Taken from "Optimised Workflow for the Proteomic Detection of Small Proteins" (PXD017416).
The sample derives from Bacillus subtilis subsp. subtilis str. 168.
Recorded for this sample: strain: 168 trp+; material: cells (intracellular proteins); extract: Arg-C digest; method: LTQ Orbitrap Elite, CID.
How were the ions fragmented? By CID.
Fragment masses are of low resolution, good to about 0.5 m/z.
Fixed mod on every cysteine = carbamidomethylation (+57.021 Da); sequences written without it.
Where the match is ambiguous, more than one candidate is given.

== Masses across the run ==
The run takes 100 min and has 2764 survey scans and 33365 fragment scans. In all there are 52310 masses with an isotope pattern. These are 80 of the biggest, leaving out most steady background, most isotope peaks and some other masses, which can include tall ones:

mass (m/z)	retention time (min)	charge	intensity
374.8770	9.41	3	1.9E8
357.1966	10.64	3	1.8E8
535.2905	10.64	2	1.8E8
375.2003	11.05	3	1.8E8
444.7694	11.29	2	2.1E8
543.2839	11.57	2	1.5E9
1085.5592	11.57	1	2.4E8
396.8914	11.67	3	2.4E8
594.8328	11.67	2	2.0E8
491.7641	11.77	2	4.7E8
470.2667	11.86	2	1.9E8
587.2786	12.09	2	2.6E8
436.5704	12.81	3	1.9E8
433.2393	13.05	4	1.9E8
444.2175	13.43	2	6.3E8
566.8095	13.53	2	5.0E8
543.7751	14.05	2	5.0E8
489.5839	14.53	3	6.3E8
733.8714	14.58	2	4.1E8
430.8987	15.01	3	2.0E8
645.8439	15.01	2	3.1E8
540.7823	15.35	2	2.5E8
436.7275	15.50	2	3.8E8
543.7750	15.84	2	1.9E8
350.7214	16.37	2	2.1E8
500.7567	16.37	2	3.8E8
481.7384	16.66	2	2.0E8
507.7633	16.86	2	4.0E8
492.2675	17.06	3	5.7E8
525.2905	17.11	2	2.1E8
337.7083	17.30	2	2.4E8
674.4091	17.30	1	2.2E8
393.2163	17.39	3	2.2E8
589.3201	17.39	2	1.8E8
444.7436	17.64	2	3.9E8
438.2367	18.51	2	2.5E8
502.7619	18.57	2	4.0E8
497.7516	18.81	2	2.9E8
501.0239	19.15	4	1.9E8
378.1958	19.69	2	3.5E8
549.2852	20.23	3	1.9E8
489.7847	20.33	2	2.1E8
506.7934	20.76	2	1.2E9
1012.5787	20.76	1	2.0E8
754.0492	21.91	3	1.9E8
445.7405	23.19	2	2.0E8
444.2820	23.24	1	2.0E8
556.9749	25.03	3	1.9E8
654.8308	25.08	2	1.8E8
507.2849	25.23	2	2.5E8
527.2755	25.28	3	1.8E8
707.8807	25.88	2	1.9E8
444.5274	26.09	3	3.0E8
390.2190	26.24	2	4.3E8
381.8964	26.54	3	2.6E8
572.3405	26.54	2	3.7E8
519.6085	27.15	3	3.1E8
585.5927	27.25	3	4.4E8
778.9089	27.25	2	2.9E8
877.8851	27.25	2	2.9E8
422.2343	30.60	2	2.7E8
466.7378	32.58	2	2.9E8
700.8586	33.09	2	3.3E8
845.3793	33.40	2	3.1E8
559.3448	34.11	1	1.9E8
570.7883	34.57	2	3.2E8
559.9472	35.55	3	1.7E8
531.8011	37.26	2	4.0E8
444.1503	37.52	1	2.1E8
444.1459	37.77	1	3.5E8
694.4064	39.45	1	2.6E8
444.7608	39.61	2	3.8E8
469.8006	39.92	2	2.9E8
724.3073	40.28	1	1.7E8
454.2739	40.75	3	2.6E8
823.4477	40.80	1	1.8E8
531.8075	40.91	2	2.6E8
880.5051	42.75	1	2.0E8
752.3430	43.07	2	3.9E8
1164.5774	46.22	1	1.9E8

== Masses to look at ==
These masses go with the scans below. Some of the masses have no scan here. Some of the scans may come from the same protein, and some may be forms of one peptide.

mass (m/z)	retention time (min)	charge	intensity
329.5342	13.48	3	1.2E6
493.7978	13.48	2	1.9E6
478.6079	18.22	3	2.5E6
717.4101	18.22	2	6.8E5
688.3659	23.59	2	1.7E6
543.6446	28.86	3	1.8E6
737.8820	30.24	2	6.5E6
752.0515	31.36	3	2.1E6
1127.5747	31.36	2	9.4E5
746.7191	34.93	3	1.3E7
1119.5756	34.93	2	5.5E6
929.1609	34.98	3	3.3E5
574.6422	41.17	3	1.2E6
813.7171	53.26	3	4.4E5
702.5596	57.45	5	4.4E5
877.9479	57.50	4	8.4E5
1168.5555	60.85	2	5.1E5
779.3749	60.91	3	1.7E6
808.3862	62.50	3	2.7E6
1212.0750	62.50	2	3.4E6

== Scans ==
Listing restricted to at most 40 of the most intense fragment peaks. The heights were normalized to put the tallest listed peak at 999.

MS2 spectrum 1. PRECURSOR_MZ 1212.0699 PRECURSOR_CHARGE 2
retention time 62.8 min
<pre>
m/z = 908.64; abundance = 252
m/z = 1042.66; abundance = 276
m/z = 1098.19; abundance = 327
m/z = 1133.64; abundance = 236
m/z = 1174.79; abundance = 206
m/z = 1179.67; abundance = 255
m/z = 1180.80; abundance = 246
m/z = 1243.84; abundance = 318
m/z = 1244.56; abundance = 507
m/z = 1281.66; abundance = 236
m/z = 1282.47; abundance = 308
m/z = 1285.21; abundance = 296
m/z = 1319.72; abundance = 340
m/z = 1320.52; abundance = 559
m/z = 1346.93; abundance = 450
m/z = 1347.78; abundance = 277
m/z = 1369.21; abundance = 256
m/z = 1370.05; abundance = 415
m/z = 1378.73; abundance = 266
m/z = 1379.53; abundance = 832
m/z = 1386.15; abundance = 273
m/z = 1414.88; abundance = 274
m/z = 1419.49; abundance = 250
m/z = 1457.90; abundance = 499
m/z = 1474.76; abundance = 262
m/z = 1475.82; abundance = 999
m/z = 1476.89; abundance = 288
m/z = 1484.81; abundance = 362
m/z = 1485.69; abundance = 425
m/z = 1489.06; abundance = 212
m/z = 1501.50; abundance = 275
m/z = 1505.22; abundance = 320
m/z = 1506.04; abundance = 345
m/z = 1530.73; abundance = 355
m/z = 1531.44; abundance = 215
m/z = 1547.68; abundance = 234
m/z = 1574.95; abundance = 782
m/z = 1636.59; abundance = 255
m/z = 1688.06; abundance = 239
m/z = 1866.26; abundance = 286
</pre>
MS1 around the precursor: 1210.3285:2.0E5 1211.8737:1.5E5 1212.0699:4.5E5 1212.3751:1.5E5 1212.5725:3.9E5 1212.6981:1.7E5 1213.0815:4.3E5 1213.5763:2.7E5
Top candidate: SFEDEKLVENFTTMYDTILK
ID confidence: moderate
Fragment assignments: 908.64: y15 2+; 1174.79: b10-NH3; 1346.93: y11; 1347.78: y11 M+1; 1475.82: y12; 1476.89: y12 M+1; 1574.95: y13; 1688.06: y14

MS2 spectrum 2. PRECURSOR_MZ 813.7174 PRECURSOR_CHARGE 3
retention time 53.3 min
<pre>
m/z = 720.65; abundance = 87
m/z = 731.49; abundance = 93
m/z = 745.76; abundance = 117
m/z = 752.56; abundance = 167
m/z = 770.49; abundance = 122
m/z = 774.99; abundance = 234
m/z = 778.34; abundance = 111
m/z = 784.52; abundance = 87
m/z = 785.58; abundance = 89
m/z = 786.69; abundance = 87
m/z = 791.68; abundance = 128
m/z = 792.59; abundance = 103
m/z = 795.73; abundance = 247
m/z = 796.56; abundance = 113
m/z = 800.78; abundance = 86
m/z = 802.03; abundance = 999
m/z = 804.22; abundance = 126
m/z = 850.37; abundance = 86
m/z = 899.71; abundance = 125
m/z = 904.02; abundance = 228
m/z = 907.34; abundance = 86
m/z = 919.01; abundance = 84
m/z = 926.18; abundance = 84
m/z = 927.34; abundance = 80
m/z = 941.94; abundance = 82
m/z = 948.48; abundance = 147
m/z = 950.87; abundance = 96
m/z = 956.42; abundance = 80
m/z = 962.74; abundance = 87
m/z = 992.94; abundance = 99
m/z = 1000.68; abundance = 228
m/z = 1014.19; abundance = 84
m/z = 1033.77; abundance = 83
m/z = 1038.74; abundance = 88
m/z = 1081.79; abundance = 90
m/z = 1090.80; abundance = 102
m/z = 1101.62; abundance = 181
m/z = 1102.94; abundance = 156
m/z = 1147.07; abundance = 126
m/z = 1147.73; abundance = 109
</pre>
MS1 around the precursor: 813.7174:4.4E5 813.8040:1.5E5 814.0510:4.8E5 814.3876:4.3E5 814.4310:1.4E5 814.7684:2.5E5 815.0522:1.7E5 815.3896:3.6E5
Top candidate: SFEDEKLVENFTTM(ox)YDTILK
ID confidence: very strong
Fragment assignments: 720.65: b12 2+; 752.56: y6; 899.71: y7; 926.18: b15 2+; 948.48: b8; 1000.68: y8; 1038.74: y17 2+; 1090.80: b18 2+; 1101.62: y9; 1147.07: b19 2+

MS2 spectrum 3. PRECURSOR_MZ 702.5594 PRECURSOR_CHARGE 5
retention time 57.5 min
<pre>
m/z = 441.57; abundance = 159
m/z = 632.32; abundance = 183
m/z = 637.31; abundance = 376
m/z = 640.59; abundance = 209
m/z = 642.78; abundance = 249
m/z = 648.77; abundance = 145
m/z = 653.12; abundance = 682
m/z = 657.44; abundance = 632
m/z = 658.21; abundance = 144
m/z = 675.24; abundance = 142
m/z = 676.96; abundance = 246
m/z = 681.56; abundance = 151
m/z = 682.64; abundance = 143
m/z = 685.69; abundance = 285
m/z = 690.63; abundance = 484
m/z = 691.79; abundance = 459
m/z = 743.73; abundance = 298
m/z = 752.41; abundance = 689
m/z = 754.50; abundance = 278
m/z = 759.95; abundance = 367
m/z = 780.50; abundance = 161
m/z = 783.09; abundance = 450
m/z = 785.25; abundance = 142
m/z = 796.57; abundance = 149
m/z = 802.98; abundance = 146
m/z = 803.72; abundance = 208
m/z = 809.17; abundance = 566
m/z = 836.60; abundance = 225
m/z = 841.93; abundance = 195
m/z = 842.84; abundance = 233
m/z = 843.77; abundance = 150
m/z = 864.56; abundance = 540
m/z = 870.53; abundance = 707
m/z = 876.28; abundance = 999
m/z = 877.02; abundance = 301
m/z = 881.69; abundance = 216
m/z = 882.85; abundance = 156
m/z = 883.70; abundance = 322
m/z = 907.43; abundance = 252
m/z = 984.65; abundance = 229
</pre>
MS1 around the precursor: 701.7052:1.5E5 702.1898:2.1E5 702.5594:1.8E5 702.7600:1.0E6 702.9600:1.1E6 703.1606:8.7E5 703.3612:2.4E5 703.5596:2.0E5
Top candidate: AGNIHVPIGKVSFEDEKLVENFTTMYDTILK
ID confidence: weak
Fragment assignments: 752.41: y6; 759.95: b21 3+; 783.09: b15 2+; 876.28: b24 3+; 883.70: y7; 984.65: y8

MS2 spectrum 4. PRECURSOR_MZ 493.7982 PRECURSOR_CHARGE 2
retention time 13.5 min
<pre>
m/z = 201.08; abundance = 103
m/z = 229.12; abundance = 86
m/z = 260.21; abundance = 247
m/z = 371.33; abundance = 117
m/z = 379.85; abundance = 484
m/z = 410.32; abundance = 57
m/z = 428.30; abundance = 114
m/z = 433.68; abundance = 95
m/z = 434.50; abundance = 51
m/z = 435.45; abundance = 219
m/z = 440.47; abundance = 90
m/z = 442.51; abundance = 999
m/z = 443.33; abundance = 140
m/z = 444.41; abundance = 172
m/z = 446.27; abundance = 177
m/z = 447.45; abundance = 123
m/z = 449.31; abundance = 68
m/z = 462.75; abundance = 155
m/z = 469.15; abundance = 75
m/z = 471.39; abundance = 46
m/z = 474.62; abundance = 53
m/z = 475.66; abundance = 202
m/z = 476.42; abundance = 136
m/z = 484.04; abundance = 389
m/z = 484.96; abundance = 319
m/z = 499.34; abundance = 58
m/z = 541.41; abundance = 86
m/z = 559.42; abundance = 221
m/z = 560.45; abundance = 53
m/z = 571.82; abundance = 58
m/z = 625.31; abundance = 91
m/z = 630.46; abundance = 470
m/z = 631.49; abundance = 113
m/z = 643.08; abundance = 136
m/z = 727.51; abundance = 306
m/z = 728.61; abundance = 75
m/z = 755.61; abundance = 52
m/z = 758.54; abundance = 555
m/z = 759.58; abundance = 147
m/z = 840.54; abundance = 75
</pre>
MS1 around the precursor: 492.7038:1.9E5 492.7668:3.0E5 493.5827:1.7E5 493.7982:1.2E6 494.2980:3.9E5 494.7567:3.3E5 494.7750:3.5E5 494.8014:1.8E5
Top candidate: VEKAIGEIK
ID confidence: very strong
Fragment assignments: 201.08: a2; 229.12: b2; 260.21: y2; 371.33: y3-H2O; 379.85: y7 2+; 410.32: b4-H2O; 428.30: b4; 435.45: y8-H2O 2+; 444.41: y8 2+; 446.27: y4; 541.41: b5; 559.42: y5; 560.45: y5 M+1; 630.46: y6; 631.49: y6 M+1; 727.51: b7; 728.61: b7 M+1; 758.54: y7; 759.58: y7 M+1; 840.54: b8

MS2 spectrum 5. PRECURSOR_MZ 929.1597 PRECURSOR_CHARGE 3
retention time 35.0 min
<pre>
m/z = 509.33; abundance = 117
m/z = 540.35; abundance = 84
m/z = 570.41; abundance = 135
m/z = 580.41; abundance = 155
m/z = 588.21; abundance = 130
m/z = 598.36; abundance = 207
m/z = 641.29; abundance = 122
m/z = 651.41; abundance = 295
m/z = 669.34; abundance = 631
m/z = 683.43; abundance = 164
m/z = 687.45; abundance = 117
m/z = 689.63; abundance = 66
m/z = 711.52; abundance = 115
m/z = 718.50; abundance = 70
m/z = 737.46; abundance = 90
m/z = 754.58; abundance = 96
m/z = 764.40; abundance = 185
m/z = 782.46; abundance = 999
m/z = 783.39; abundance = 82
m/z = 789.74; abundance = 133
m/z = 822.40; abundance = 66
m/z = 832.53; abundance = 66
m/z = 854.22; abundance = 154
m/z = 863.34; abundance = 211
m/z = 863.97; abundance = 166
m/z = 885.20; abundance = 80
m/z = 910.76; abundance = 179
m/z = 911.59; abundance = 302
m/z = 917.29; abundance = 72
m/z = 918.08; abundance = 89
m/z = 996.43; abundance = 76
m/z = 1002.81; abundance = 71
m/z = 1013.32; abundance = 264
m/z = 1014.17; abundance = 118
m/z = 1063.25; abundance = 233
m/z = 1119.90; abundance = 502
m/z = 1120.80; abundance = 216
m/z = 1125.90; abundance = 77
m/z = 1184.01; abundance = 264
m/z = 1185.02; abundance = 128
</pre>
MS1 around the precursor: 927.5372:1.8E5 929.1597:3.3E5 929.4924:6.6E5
Top candidate: GVYVKNVAVTSTMGPGVKVDSSTFNVK via the M+1 peak
ID confidence: weak
Other possibilities: GVYVKN(deam)VAVTSTMGPGVKVDSSTFNVK - very weak; GVYVKNVAVTSTMGPGVKVDSSTFN(deam)VK - very weak
Fragment assignments for the leading candidate: 689.63: y13 2+; 764.40: y7-H2O; 782.46: y7; 789.74: y23 3+; 996.43: y9; 1013.32: y20 2+; 1119.90: y22 2+; 1184.01: y23 2+

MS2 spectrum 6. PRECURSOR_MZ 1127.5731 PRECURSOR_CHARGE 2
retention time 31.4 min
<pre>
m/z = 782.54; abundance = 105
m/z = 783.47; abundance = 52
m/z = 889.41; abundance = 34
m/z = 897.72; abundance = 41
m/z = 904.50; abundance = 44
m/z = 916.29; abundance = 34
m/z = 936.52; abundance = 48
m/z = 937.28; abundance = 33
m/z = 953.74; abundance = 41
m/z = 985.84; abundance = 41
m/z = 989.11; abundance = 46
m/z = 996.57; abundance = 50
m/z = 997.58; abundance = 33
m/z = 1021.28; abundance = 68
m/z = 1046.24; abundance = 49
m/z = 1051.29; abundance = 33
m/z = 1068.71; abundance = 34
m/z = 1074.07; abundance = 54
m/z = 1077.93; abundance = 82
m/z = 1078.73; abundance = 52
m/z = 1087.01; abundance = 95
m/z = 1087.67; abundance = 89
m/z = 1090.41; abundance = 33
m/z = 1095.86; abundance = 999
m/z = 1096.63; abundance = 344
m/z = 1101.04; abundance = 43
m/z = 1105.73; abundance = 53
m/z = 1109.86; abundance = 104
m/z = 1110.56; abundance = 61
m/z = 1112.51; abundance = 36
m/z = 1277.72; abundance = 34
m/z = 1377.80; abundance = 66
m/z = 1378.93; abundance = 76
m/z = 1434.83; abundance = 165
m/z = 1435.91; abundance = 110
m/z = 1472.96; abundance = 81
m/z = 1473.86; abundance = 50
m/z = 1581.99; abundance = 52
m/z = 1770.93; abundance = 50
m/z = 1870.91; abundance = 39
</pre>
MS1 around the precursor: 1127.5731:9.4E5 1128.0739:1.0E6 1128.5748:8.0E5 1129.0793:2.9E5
Top candidate: NVAVTSTM(ox)GPGVKVDSSTFNVK
ID confidence: strong
Fragment assignments: 782.54: y7; 783.47: y7 M+1; 897.72: y8; 985.84: y19 2+; 996.57: y9; 997.58: y9 M+1; 1021.28: y20 2+; 1377.80: y13; 1434.83: y14; 1435.91: y14 M+1; 1472.96: b15; 1473.86: b15 M+1; 1581.99: y15; 1870.91: y18

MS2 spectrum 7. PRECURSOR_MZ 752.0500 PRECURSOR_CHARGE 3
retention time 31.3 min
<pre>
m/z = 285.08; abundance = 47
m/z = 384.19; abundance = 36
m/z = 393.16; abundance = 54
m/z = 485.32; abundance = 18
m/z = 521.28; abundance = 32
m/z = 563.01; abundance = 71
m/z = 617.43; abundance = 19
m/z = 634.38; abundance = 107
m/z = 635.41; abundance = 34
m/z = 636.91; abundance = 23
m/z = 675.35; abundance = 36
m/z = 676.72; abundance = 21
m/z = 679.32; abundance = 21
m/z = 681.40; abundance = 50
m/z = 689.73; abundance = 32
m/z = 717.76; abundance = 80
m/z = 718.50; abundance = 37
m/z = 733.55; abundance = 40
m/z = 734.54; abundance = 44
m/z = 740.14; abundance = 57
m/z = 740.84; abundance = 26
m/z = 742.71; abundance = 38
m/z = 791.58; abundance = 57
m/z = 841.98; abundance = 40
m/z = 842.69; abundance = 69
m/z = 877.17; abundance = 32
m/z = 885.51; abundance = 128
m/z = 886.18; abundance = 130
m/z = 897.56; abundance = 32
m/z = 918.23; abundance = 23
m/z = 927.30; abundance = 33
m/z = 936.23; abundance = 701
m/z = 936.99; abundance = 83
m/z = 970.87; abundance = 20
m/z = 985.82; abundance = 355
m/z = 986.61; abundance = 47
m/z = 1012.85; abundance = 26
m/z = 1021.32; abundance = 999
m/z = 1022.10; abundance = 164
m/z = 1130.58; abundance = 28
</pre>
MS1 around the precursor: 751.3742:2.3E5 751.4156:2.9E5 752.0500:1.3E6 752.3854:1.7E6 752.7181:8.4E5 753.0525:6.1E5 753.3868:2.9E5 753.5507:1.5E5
Same neutral mass as scan 6, at another charge and at about the same time. Recurring here: scan 6's y8, y19 2+ and y20 2+.
Top candidate: NVAVTSTM(ox)GPGVKVDSSTFNVK
ID confidence: strong
Fragment assignments: 285.08: b3; 384.19: b4; 485.32: b5; 563.01: y10 2+; 679.32: b14 2+; 791.58: y15 2+; 841.98: y16 2+; 885.51: y17 2+; 897.56: y8; 936.23: y18 2+; 985.82: y19 2+; 1021.32: y20 2+; 1130.58: b12

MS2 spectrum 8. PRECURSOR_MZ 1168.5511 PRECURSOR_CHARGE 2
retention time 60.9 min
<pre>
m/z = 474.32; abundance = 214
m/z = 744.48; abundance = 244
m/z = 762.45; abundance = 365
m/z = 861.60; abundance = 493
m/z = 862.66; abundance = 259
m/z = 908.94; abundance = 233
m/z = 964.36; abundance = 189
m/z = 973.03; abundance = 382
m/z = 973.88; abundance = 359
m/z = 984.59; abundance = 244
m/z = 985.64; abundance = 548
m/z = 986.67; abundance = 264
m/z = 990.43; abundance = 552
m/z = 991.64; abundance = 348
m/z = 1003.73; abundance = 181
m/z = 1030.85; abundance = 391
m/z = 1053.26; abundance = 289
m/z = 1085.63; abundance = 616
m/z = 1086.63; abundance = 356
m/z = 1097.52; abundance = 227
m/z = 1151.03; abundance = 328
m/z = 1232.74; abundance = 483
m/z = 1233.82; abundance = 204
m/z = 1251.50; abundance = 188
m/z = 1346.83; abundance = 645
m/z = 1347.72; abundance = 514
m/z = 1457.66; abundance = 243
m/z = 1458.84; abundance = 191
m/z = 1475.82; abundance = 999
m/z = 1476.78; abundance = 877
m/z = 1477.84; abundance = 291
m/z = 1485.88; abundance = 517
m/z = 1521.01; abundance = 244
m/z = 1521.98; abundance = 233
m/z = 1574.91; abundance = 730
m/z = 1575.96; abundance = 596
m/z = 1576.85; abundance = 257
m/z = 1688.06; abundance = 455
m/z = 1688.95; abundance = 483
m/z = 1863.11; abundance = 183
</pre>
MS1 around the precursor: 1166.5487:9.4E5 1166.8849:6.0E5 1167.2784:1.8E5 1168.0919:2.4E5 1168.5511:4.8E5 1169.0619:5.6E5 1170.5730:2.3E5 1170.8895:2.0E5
Top candidate: FEDEKLVENFTTMYDTILK
ID confidence: very strong
Fragment assignments: 474.32: y4; 744.48: b6-H2O; 762.45: b6; 861.60: b7; 862.66: b7 M+1; 908.94: y15 2+; 964.36: y16-H2O 2+; 973.03: y16 2+; 984.59: y8; 1030.85: y17 2+; 1085.63: y9; 1086.63: y9 M+1; 1232.74: y10; 1233.82: y10 M+1; 1346.83: y11; 1347.72: y11 M+1; 1475.82: y12; 1476.78: y12 M+1; 1574.91: y13; 1575.96: y13 M+1; 1688.06: y14; 1688.95: y14 M+1; 1863.11: b15

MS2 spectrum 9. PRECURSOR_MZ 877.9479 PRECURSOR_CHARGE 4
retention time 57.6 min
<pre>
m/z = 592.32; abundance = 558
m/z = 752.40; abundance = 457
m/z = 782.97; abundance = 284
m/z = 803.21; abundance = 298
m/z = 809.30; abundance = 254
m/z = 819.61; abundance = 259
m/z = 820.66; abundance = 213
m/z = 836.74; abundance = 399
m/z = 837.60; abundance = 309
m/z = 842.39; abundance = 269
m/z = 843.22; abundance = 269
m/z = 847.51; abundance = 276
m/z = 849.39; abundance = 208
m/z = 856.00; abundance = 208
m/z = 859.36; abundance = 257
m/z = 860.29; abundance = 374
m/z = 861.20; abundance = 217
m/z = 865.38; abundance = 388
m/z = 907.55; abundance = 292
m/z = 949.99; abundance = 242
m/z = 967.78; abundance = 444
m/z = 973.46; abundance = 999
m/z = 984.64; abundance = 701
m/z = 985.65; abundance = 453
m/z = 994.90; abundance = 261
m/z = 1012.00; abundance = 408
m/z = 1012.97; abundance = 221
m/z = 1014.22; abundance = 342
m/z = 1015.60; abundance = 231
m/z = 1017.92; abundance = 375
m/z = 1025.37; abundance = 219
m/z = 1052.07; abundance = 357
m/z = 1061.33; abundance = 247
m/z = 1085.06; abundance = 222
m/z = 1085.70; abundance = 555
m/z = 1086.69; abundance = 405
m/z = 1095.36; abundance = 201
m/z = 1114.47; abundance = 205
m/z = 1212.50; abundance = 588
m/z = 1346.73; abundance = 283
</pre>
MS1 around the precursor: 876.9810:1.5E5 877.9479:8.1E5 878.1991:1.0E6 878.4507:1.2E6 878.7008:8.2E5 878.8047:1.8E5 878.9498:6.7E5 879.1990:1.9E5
Relative to scan 8, the neutral mass is about 1172.67 Da heavier. The peaks in common include that scan's y8, y9 and y11.
Top candidate: AGNIHVPIGKVSFEDEKLVENFTTMYDTILK
ID confidence: strong
Fragment assignments: 592.32: b6; 752.40: y6; 782.97: b15 2+; 847.51: b16 2+; 859.36: b9; 973.46: y16 2+ or y25 3+; 984.64: y8; 985.65: y8 M+1; 1017.92: b19 2+; 1052.07: y27 3+; 1085.70: y9; 1095.36: y18 2+; 1212.50: y20 2+ or b22 2+; 1346.73: y11

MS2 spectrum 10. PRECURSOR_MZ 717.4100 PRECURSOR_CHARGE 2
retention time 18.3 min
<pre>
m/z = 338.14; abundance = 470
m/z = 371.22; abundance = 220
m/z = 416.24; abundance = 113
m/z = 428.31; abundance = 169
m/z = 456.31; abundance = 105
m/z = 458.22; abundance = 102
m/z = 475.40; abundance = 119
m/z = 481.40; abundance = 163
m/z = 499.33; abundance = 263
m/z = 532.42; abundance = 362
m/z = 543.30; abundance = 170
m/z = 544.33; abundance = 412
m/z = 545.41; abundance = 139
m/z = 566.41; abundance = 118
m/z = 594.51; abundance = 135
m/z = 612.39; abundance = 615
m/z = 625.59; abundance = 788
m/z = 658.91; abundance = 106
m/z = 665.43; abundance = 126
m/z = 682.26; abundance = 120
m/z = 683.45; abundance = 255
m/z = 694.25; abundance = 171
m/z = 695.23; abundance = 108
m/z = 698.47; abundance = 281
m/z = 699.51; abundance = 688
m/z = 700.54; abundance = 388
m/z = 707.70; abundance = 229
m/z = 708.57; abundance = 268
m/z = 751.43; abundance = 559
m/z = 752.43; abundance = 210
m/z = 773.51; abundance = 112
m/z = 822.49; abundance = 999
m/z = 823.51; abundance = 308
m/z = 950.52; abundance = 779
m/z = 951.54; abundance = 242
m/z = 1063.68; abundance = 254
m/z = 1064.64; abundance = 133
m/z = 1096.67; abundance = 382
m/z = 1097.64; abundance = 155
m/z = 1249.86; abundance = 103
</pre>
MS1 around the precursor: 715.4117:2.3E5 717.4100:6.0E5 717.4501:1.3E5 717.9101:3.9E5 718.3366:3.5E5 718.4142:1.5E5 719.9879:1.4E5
Top candidate: AIGEIKAGKVEYR
ID confidence: very strong
Fragment assignments: 338.14: y2; 371.22: b4; 456.31: a5; 532.42: y9 2+; 566.41: y4; 612.39: b6; 625.59: y11 2+; 665.43: b7-H2O; 682.26: y12 2+; 683.45: b7; 708.57: parent-H2O 2+; 751.43: y6; 752.43: y6 M+1; 822.49: y7; 823.51: y7 M+1; 950.52: y8; 951.54: y8 M+1; 1063.68: y9; 1064.64: y9 M+1; 1096.67: b11; 1097.64: b11 M+1; 1249.86: y11

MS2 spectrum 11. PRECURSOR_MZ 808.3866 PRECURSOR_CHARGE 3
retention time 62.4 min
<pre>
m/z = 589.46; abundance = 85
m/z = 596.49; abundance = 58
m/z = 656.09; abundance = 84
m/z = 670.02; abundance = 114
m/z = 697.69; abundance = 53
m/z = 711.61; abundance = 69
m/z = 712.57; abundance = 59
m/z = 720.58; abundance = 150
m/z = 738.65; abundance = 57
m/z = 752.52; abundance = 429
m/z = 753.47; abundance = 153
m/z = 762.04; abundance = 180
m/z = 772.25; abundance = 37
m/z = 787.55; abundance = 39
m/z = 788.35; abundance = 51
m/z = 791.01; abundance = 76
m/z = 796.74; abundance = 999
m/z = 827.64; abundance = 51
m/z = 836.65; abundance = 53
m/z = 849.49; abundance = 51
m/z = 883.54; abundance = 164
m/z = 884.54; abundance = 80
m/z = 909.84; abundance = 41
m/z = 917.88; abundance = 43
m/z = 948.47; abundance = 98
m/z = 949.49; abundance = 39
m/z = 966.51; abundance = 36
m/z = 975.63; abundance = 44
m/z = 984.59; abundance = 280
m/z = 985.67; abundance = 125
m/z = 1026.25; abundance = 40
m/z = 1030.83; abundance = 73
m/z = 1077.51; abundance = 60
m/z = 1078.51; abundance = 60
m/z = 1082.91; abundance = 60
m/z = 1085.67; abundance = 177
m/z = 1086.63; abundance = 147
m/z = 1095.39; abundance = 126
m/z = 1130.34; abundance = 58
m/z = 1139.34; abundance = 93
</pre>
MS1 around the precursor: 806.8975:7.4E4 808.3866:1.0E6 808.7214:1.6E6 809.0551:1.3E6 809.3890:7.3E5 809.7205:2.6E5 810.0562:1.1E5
Compared with scan 2, this peptide measures about 15.99 Da lighter. The peaks in common include scan 2's b8, b12 2+ and y6. Moved by the same mass, divided by the ion's charge: scan 2's b19 2+ to 1139.34, y7 to 883.54, y8 to 984.59, y9 to 1085.67, y17 2+ to 1030.83.
Top candidate: SFEDEKLVENFTTMYDTILK
ID confidence: very strong
Fragment assignments: 589.46: y5; 596.49: b10 2+; 670.02: b11 2+; 720.58: b12 2+; 738.65: y12 2+; 752.52: y6; 753.47: y6 M+1; 762.04: b13-H2O 2+; 836.65: b14 2+; 849.49: b7; 883.54: y7; 884.54: y7 M+1; 948.47: b8; 949.49: b8 M+1; 975.63: b16 2+; 984.59: y8; 985.67: y8 M+1; 1026.25: b17 2+; 1030.83: y17 2+; 1077.51: b9; 1085.67: y9; 1086.63: y9 M+1; 1095.39: y18 2+; 1139.34: b19 2+

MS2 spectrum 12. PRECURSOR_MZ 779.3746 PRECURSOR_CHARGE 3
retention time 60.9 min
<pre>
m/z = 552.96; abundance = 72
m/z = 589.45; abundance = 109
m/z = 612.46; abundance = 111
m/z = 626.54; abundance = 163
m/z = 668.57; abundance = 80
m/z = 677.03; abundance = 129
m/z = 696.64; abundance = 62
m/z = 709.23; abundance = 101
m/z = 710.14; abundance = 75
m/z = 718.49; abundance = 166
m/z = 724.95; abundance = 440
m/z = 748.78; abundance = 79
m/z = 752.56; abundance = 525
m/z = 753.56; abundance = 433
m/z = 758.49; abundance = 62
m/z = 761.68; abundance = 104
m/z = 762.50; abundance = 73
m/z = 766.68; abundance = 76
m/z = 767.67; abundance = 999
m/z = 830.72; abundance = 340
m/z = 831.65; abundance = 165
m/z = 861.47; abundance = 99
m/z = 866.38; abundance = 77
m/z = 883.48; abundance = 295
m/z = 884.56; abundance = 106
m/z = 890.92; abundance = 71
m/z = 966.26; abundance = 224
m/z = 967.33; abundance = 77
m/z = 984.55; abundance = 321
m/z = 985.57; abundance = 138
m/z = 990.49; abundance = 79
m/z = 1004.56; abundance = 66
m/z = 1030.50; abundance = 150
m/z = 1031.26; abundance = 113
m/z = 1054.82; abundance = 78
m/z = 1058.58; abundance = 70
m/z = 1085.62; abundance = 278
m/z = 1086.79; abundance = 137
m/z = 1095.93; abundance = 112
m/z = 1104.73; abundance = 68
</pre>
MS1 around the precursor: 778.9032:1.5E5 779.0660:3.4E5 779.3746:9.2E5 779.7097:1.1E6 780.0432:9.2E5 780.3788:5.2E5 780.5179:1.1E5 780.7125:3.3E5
Same neutral mass as scan 8, in a different charge state and at about the same time. Shared peaks include scan 8's b7, y8 and y9.
Top candidate: FEDEKLVENFTTMYDTILK
ID confidence: very strong
Fragment assignments: 552.96: b9 2+; 589.45: y5; 626.54: b10 2+; 677.03: b11 2+; 718.49: b12-H2O 2+; 752.56: y6; 861.47: b7; 883.48: y7; 884.56: y7 M+1; 984.55: y8; 985.57: y8 M+1; 990.49: b8; 1085.62: y9; 1086.79: y9 M+1; 1095.93: b18 2+

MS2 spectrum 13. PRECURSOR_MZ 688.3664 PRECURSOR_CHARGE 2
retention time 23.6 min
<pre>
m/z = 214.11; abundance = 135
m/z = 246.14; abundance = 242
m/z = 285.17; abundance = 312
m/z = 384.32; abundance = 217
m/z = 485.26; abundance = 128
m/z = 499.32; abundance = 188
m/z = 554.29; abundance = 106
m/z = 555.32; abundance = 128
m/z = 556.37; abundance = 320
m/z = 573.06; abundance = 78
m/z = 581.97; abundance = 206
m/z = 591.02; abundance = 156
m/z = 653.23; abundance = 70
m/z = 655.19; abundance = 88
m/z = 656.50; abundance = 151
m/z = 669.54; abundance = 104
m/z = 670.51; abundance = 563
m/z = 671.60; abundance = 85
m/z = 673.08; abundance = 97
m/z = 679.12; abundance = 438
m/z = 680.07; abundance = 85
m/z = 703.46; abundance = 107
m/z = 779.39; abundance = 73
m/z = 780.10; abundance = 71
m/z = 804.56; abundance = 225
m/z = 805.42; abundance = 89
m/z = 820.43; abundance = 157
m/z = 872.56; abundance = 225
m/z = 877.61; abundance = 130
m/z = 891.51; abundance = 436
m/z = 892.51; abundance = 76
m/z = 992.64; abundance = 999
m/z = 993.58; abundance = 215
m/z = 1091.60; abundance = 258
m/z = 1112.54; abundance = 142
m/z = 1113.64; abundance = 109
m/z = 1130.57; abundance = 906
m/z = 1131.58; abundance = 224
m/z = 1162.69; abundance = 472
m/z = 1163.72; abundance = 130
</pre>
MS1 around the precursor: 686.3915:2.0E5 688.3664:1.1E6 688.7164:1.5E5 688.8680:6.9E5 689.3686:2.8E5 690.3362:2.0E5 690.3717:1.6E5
Against scan 7, this peptide measures about 878.41 Da lighter. Shared peaks include that scan's b3, b5 and b12. Shifted by that mass, divided by the ion's charge: scan 7's y20 2+ to 581.97 (y12 2+ here).
Top candidate: NVAVTSTM(ox)GPGVKV
ID confidence: very strong
Fragment assignments: 214.11: b2; 246.14: y2; 285.17: b3; 384.32: b4 or y4-H2O; 485.26: b5; 499.32: y5; 554.29: b6-H2O; 555.32: b6-NH3; 556.37: y6; 573.06: y12-H2O 2+; 581.97: y12 2+; 679.12: parent-H2O 2+; 703.46: y7; 804.56: y8; 805.42: y8 M+1; 820.43: b8; 891.51: y9; 892.51: y9 M+1; 992.64: y10; 993.58: y10 M+1; 1091.60: y11; 1112.54: b12-H2O; 1113.64: b12-H2O M+1; 1130.57: b12; 1131.58: b12 M+1; 1162.69: y12; 1163.72: y12 M+1

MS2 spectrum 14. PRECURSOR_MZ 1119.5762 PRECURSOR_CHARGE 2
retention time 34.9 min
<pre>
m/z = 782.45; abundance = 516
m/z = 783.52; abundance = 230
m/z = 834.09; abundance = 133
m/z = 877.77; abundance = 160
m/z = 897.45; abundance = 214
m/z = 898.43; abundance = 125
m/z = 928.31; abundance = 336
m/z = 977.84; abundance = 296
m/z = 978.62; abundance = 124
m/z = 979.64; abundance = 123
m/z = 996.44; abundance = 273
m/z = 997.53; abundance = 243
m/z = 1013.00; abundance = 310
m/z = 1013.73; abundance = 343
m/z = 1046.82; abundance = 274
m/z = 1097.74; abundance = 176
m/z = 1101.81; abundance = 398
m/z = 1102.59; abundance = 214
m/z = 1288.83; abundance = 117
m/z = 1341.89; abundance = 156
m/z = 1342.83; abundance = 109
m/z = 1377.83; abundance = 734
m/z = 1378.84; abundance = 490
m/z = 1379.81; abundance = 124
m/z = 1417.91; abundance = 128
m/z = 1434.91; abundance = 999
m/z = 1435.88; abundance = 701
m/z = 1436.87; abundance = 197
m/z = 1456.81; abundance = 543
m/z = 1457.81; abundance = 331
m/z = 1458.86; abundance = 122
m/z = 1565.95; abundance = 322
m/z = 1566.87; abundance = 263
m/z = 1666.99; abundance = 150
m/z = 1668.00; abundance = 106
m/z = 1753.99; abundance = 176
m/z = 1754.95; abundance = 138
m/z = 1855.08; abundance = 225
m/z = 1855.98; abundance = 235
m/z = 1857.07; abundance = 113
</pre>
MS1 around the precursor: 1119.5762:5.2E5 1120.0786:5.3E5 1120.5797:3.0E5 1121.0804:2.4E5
Compared with scan 7, this peptide measures about 15.99 Da lighter. Recurring here: scan 7's y8. Shifted by that mass, divided by the ion's charge: scan 7's y16 2+ to 834.09, y17 2+ to 877.77, y18 2+ to 928.31, y19 2+ to 977.84, y20 2+ to 1013.00.
Top candidate: NVAVTSTMGPGVKVDSSTFNVK
ID confidence: very strong
Fragment assignments: 782.45: y7; 783.52: y7 M+1; 834.09: y16 2+; 877.77: y17 2+; 897.45: y8; 898.43: y8 M+1; 928.31: y18 2+; 977.84: y19 2+; 996.44: y9; 1013.00: y20 2+; 1046.82: b21 2+; 1097.74: b12-NH3; 1341.89: b14; 1342.83: b14 M+1; 1377.83: y13; 1378.84: y13 M+1; 1417.91: y14-NH3; 1434.91: y14; 1435.88: y14 M+1; 1456.81: b15; 1457.81: b15 M+1; 1565.95: y15; 1566.87: y15 M+1; 1666.99: y16; 1668.00: y16 M+1; 1753.99: y17; 1754.95: y17 M+1; 1855.08: y18; 1855.98: y18 M+1

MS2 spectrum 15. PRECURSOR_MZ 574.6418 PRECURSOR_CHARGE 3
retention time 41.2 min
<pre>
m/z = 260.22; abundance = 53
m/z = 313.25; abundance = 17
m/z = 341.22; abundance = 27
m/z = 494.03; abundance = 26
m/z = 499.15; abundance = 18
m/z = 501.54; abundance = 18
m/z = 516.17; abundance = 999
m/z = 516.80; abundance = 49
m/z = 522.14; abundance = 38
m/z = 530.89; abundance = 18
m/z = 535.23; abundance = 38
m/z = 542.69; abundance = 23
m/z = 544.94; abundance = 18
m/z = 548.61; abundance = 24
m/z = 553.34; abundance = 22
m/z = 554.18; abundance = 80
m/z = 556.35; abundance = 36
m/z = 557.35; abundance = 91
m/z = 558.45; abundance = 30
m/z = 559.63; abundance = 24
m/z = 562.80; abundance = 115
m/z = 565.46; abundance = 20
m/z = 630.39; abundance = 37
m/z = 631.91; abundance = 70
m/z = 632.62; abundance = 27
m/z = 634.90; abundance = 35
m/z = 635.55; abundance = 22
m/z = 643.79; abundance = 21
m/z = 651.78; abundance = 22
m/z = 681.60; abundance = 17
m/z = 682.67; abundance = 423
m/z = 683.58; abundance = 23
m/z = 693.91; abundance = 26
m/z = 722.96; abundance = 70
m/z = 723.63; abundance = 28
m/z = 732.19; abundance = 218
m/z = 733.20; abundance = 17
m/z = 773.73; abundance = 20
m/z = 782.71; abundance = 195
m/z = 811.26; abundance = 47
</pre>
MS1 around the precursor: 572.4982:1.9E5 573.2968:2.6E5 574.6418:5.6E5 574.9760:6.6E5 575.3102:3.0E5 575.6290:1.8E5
Top candidate: TGTVTFEVEKAIGEIK
ID confidence: very strong
Fragment assignments: 341.22: b4-H2O; 494.03: y9 2+; 516.17: y14-H2O 3+; 630.39: y6; 631.91: y11 2+; 682.67: y12 2+; 732.19: y13 2+ or b14 2+; 782.71: y14 2+; 811.26: y15 2+

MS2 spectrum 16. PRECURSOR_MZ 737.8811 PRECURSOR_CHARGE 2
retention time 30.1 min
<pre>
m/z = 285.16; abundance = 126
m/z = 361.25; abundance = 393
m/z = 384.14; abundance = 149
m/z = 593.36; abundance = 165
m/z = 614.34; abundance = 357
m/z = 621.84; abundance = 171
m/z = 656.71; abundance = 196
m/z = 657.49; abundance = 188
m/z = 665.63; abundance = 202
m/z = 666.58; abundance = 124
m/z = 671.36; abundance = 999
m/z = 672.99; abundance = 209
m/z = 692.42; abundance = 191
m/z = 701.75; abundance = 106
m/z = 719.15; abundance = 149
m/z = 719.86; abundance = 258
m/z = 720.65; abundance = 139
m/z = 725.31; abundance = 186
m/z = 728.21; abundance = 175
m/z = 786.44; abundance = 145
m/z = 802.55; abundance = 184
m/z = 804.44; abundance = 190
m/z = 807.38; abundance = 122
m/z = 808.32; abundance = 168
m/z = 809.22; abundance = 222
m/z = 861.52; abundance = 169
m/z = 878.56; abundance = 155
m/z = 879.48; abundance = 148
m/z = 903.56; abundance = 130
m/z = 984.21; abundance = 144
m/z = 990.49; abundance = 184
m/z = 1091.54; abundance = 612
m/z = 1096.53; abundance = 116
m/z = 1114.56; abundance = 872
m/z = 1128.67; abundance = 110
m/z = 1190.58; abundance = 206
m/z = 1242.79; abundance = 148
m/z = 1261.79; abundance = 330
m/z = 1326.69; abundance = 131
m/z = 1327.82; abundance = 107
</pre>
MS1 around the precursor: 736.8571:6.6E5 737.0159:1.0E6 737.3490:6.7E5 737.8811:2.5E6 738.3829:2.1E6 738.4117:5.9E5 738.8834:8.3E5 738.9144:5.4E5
Against scan 14, this peptide measures about 763.39 Da lighter. Shifted by that mass: scan 14's y13 to 614.34 (y6 here), y14 to 671.36 (y7 here), y15 to 802.55 (y8 here), y16 to 903.56 (y9 here), y17 to 990.49 (y10 here).
Top candidate: NVAVTSTMGPGVKVD
ID confidence: very strong
Fragment assignments: 285.16: b3; 361.25: y3; 384.14: b4; 614.34: y6; 621.84: b13 2+; 671.36: y7; 786.44: b8-H2O; 802.55: y8; 804.44: b8; 861.52: b9; 903.56: y9; 990.49: y10; 1091.54: y11; 1096.53: b12-H2O; 1114.56: b12; 1190.58: y12; 1242.79: b13; 1261.79: y13

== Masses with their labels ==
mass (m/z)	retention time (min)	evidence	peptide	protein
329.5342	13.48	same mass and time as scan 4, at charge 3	VEKAIGEIK	rplA
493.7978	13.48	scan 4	VEKAIGEIK	rplA
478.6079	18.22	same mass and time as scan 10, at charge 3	AIGEIKAGKVEYR	rplA
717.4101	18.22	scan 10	AIGEIKAGKVEYR	rplA
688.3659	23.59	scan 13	NVAVTSTM(ox)GPGVKV	rplA
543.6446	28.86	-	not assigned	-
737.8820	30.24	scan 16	NVAVTSTMGPGVKVD	rplA
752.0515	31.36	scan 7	NVAVTSTM(ox)GPGVKVDSSTFNVK	rplA
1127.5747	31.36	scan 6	NVAVTSTM(ox)GPGVKVDSSTFNVK	rplA
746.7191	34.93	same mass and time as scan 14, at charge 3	NVAVTSTMGPGVKVDSSTFNVK	rplA
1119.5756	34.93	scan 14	NVAVTSTMGPGVKVDSSTFNVK	rplA
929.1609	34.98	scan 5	GVYVKNVAVTSTMGPGVKVDSSTFNVK via the M+1 peak (uncertain)	rplA
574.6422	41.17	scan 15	TGTVTFEVEKAIGEIK	rplA
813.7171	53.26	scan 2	SFEDEKLVENFTTM(ox)YDTILK	rplA
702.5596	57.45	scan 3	AGNIHVPIGKVSFEDEKLVENFTTMYDTILK (uncertain)	rplA, if the peptide is right
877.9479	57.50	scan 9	AGNIHVPIGKVSFEDEKLVENFTTMYDTILK	rplA
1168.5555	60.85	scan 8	FEDEKLVENFTTMYDTILK	rplA
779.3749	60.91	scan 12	FEDEKLVENFTTMYDTILK	rplA
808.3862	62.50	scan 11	SFEDEKLVENFTTMYDTILK	rplA
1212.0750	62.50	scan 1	SFEDEKLVENFTTMYDTILK (uncertain)	rplA, if the peptide is right

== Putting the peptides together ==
- Scans 2, 4, 5, 6, 7, 8, 9, 10, 11, 12, 13, 14, 15 and 16: 10 peptides of Large ribosomal subunit protein uL1 (rplA, Q06797). These scans cover residues 142-164, 168-198 and 206-232 of its 232 residues. Scans 1 and 3 may belong here too.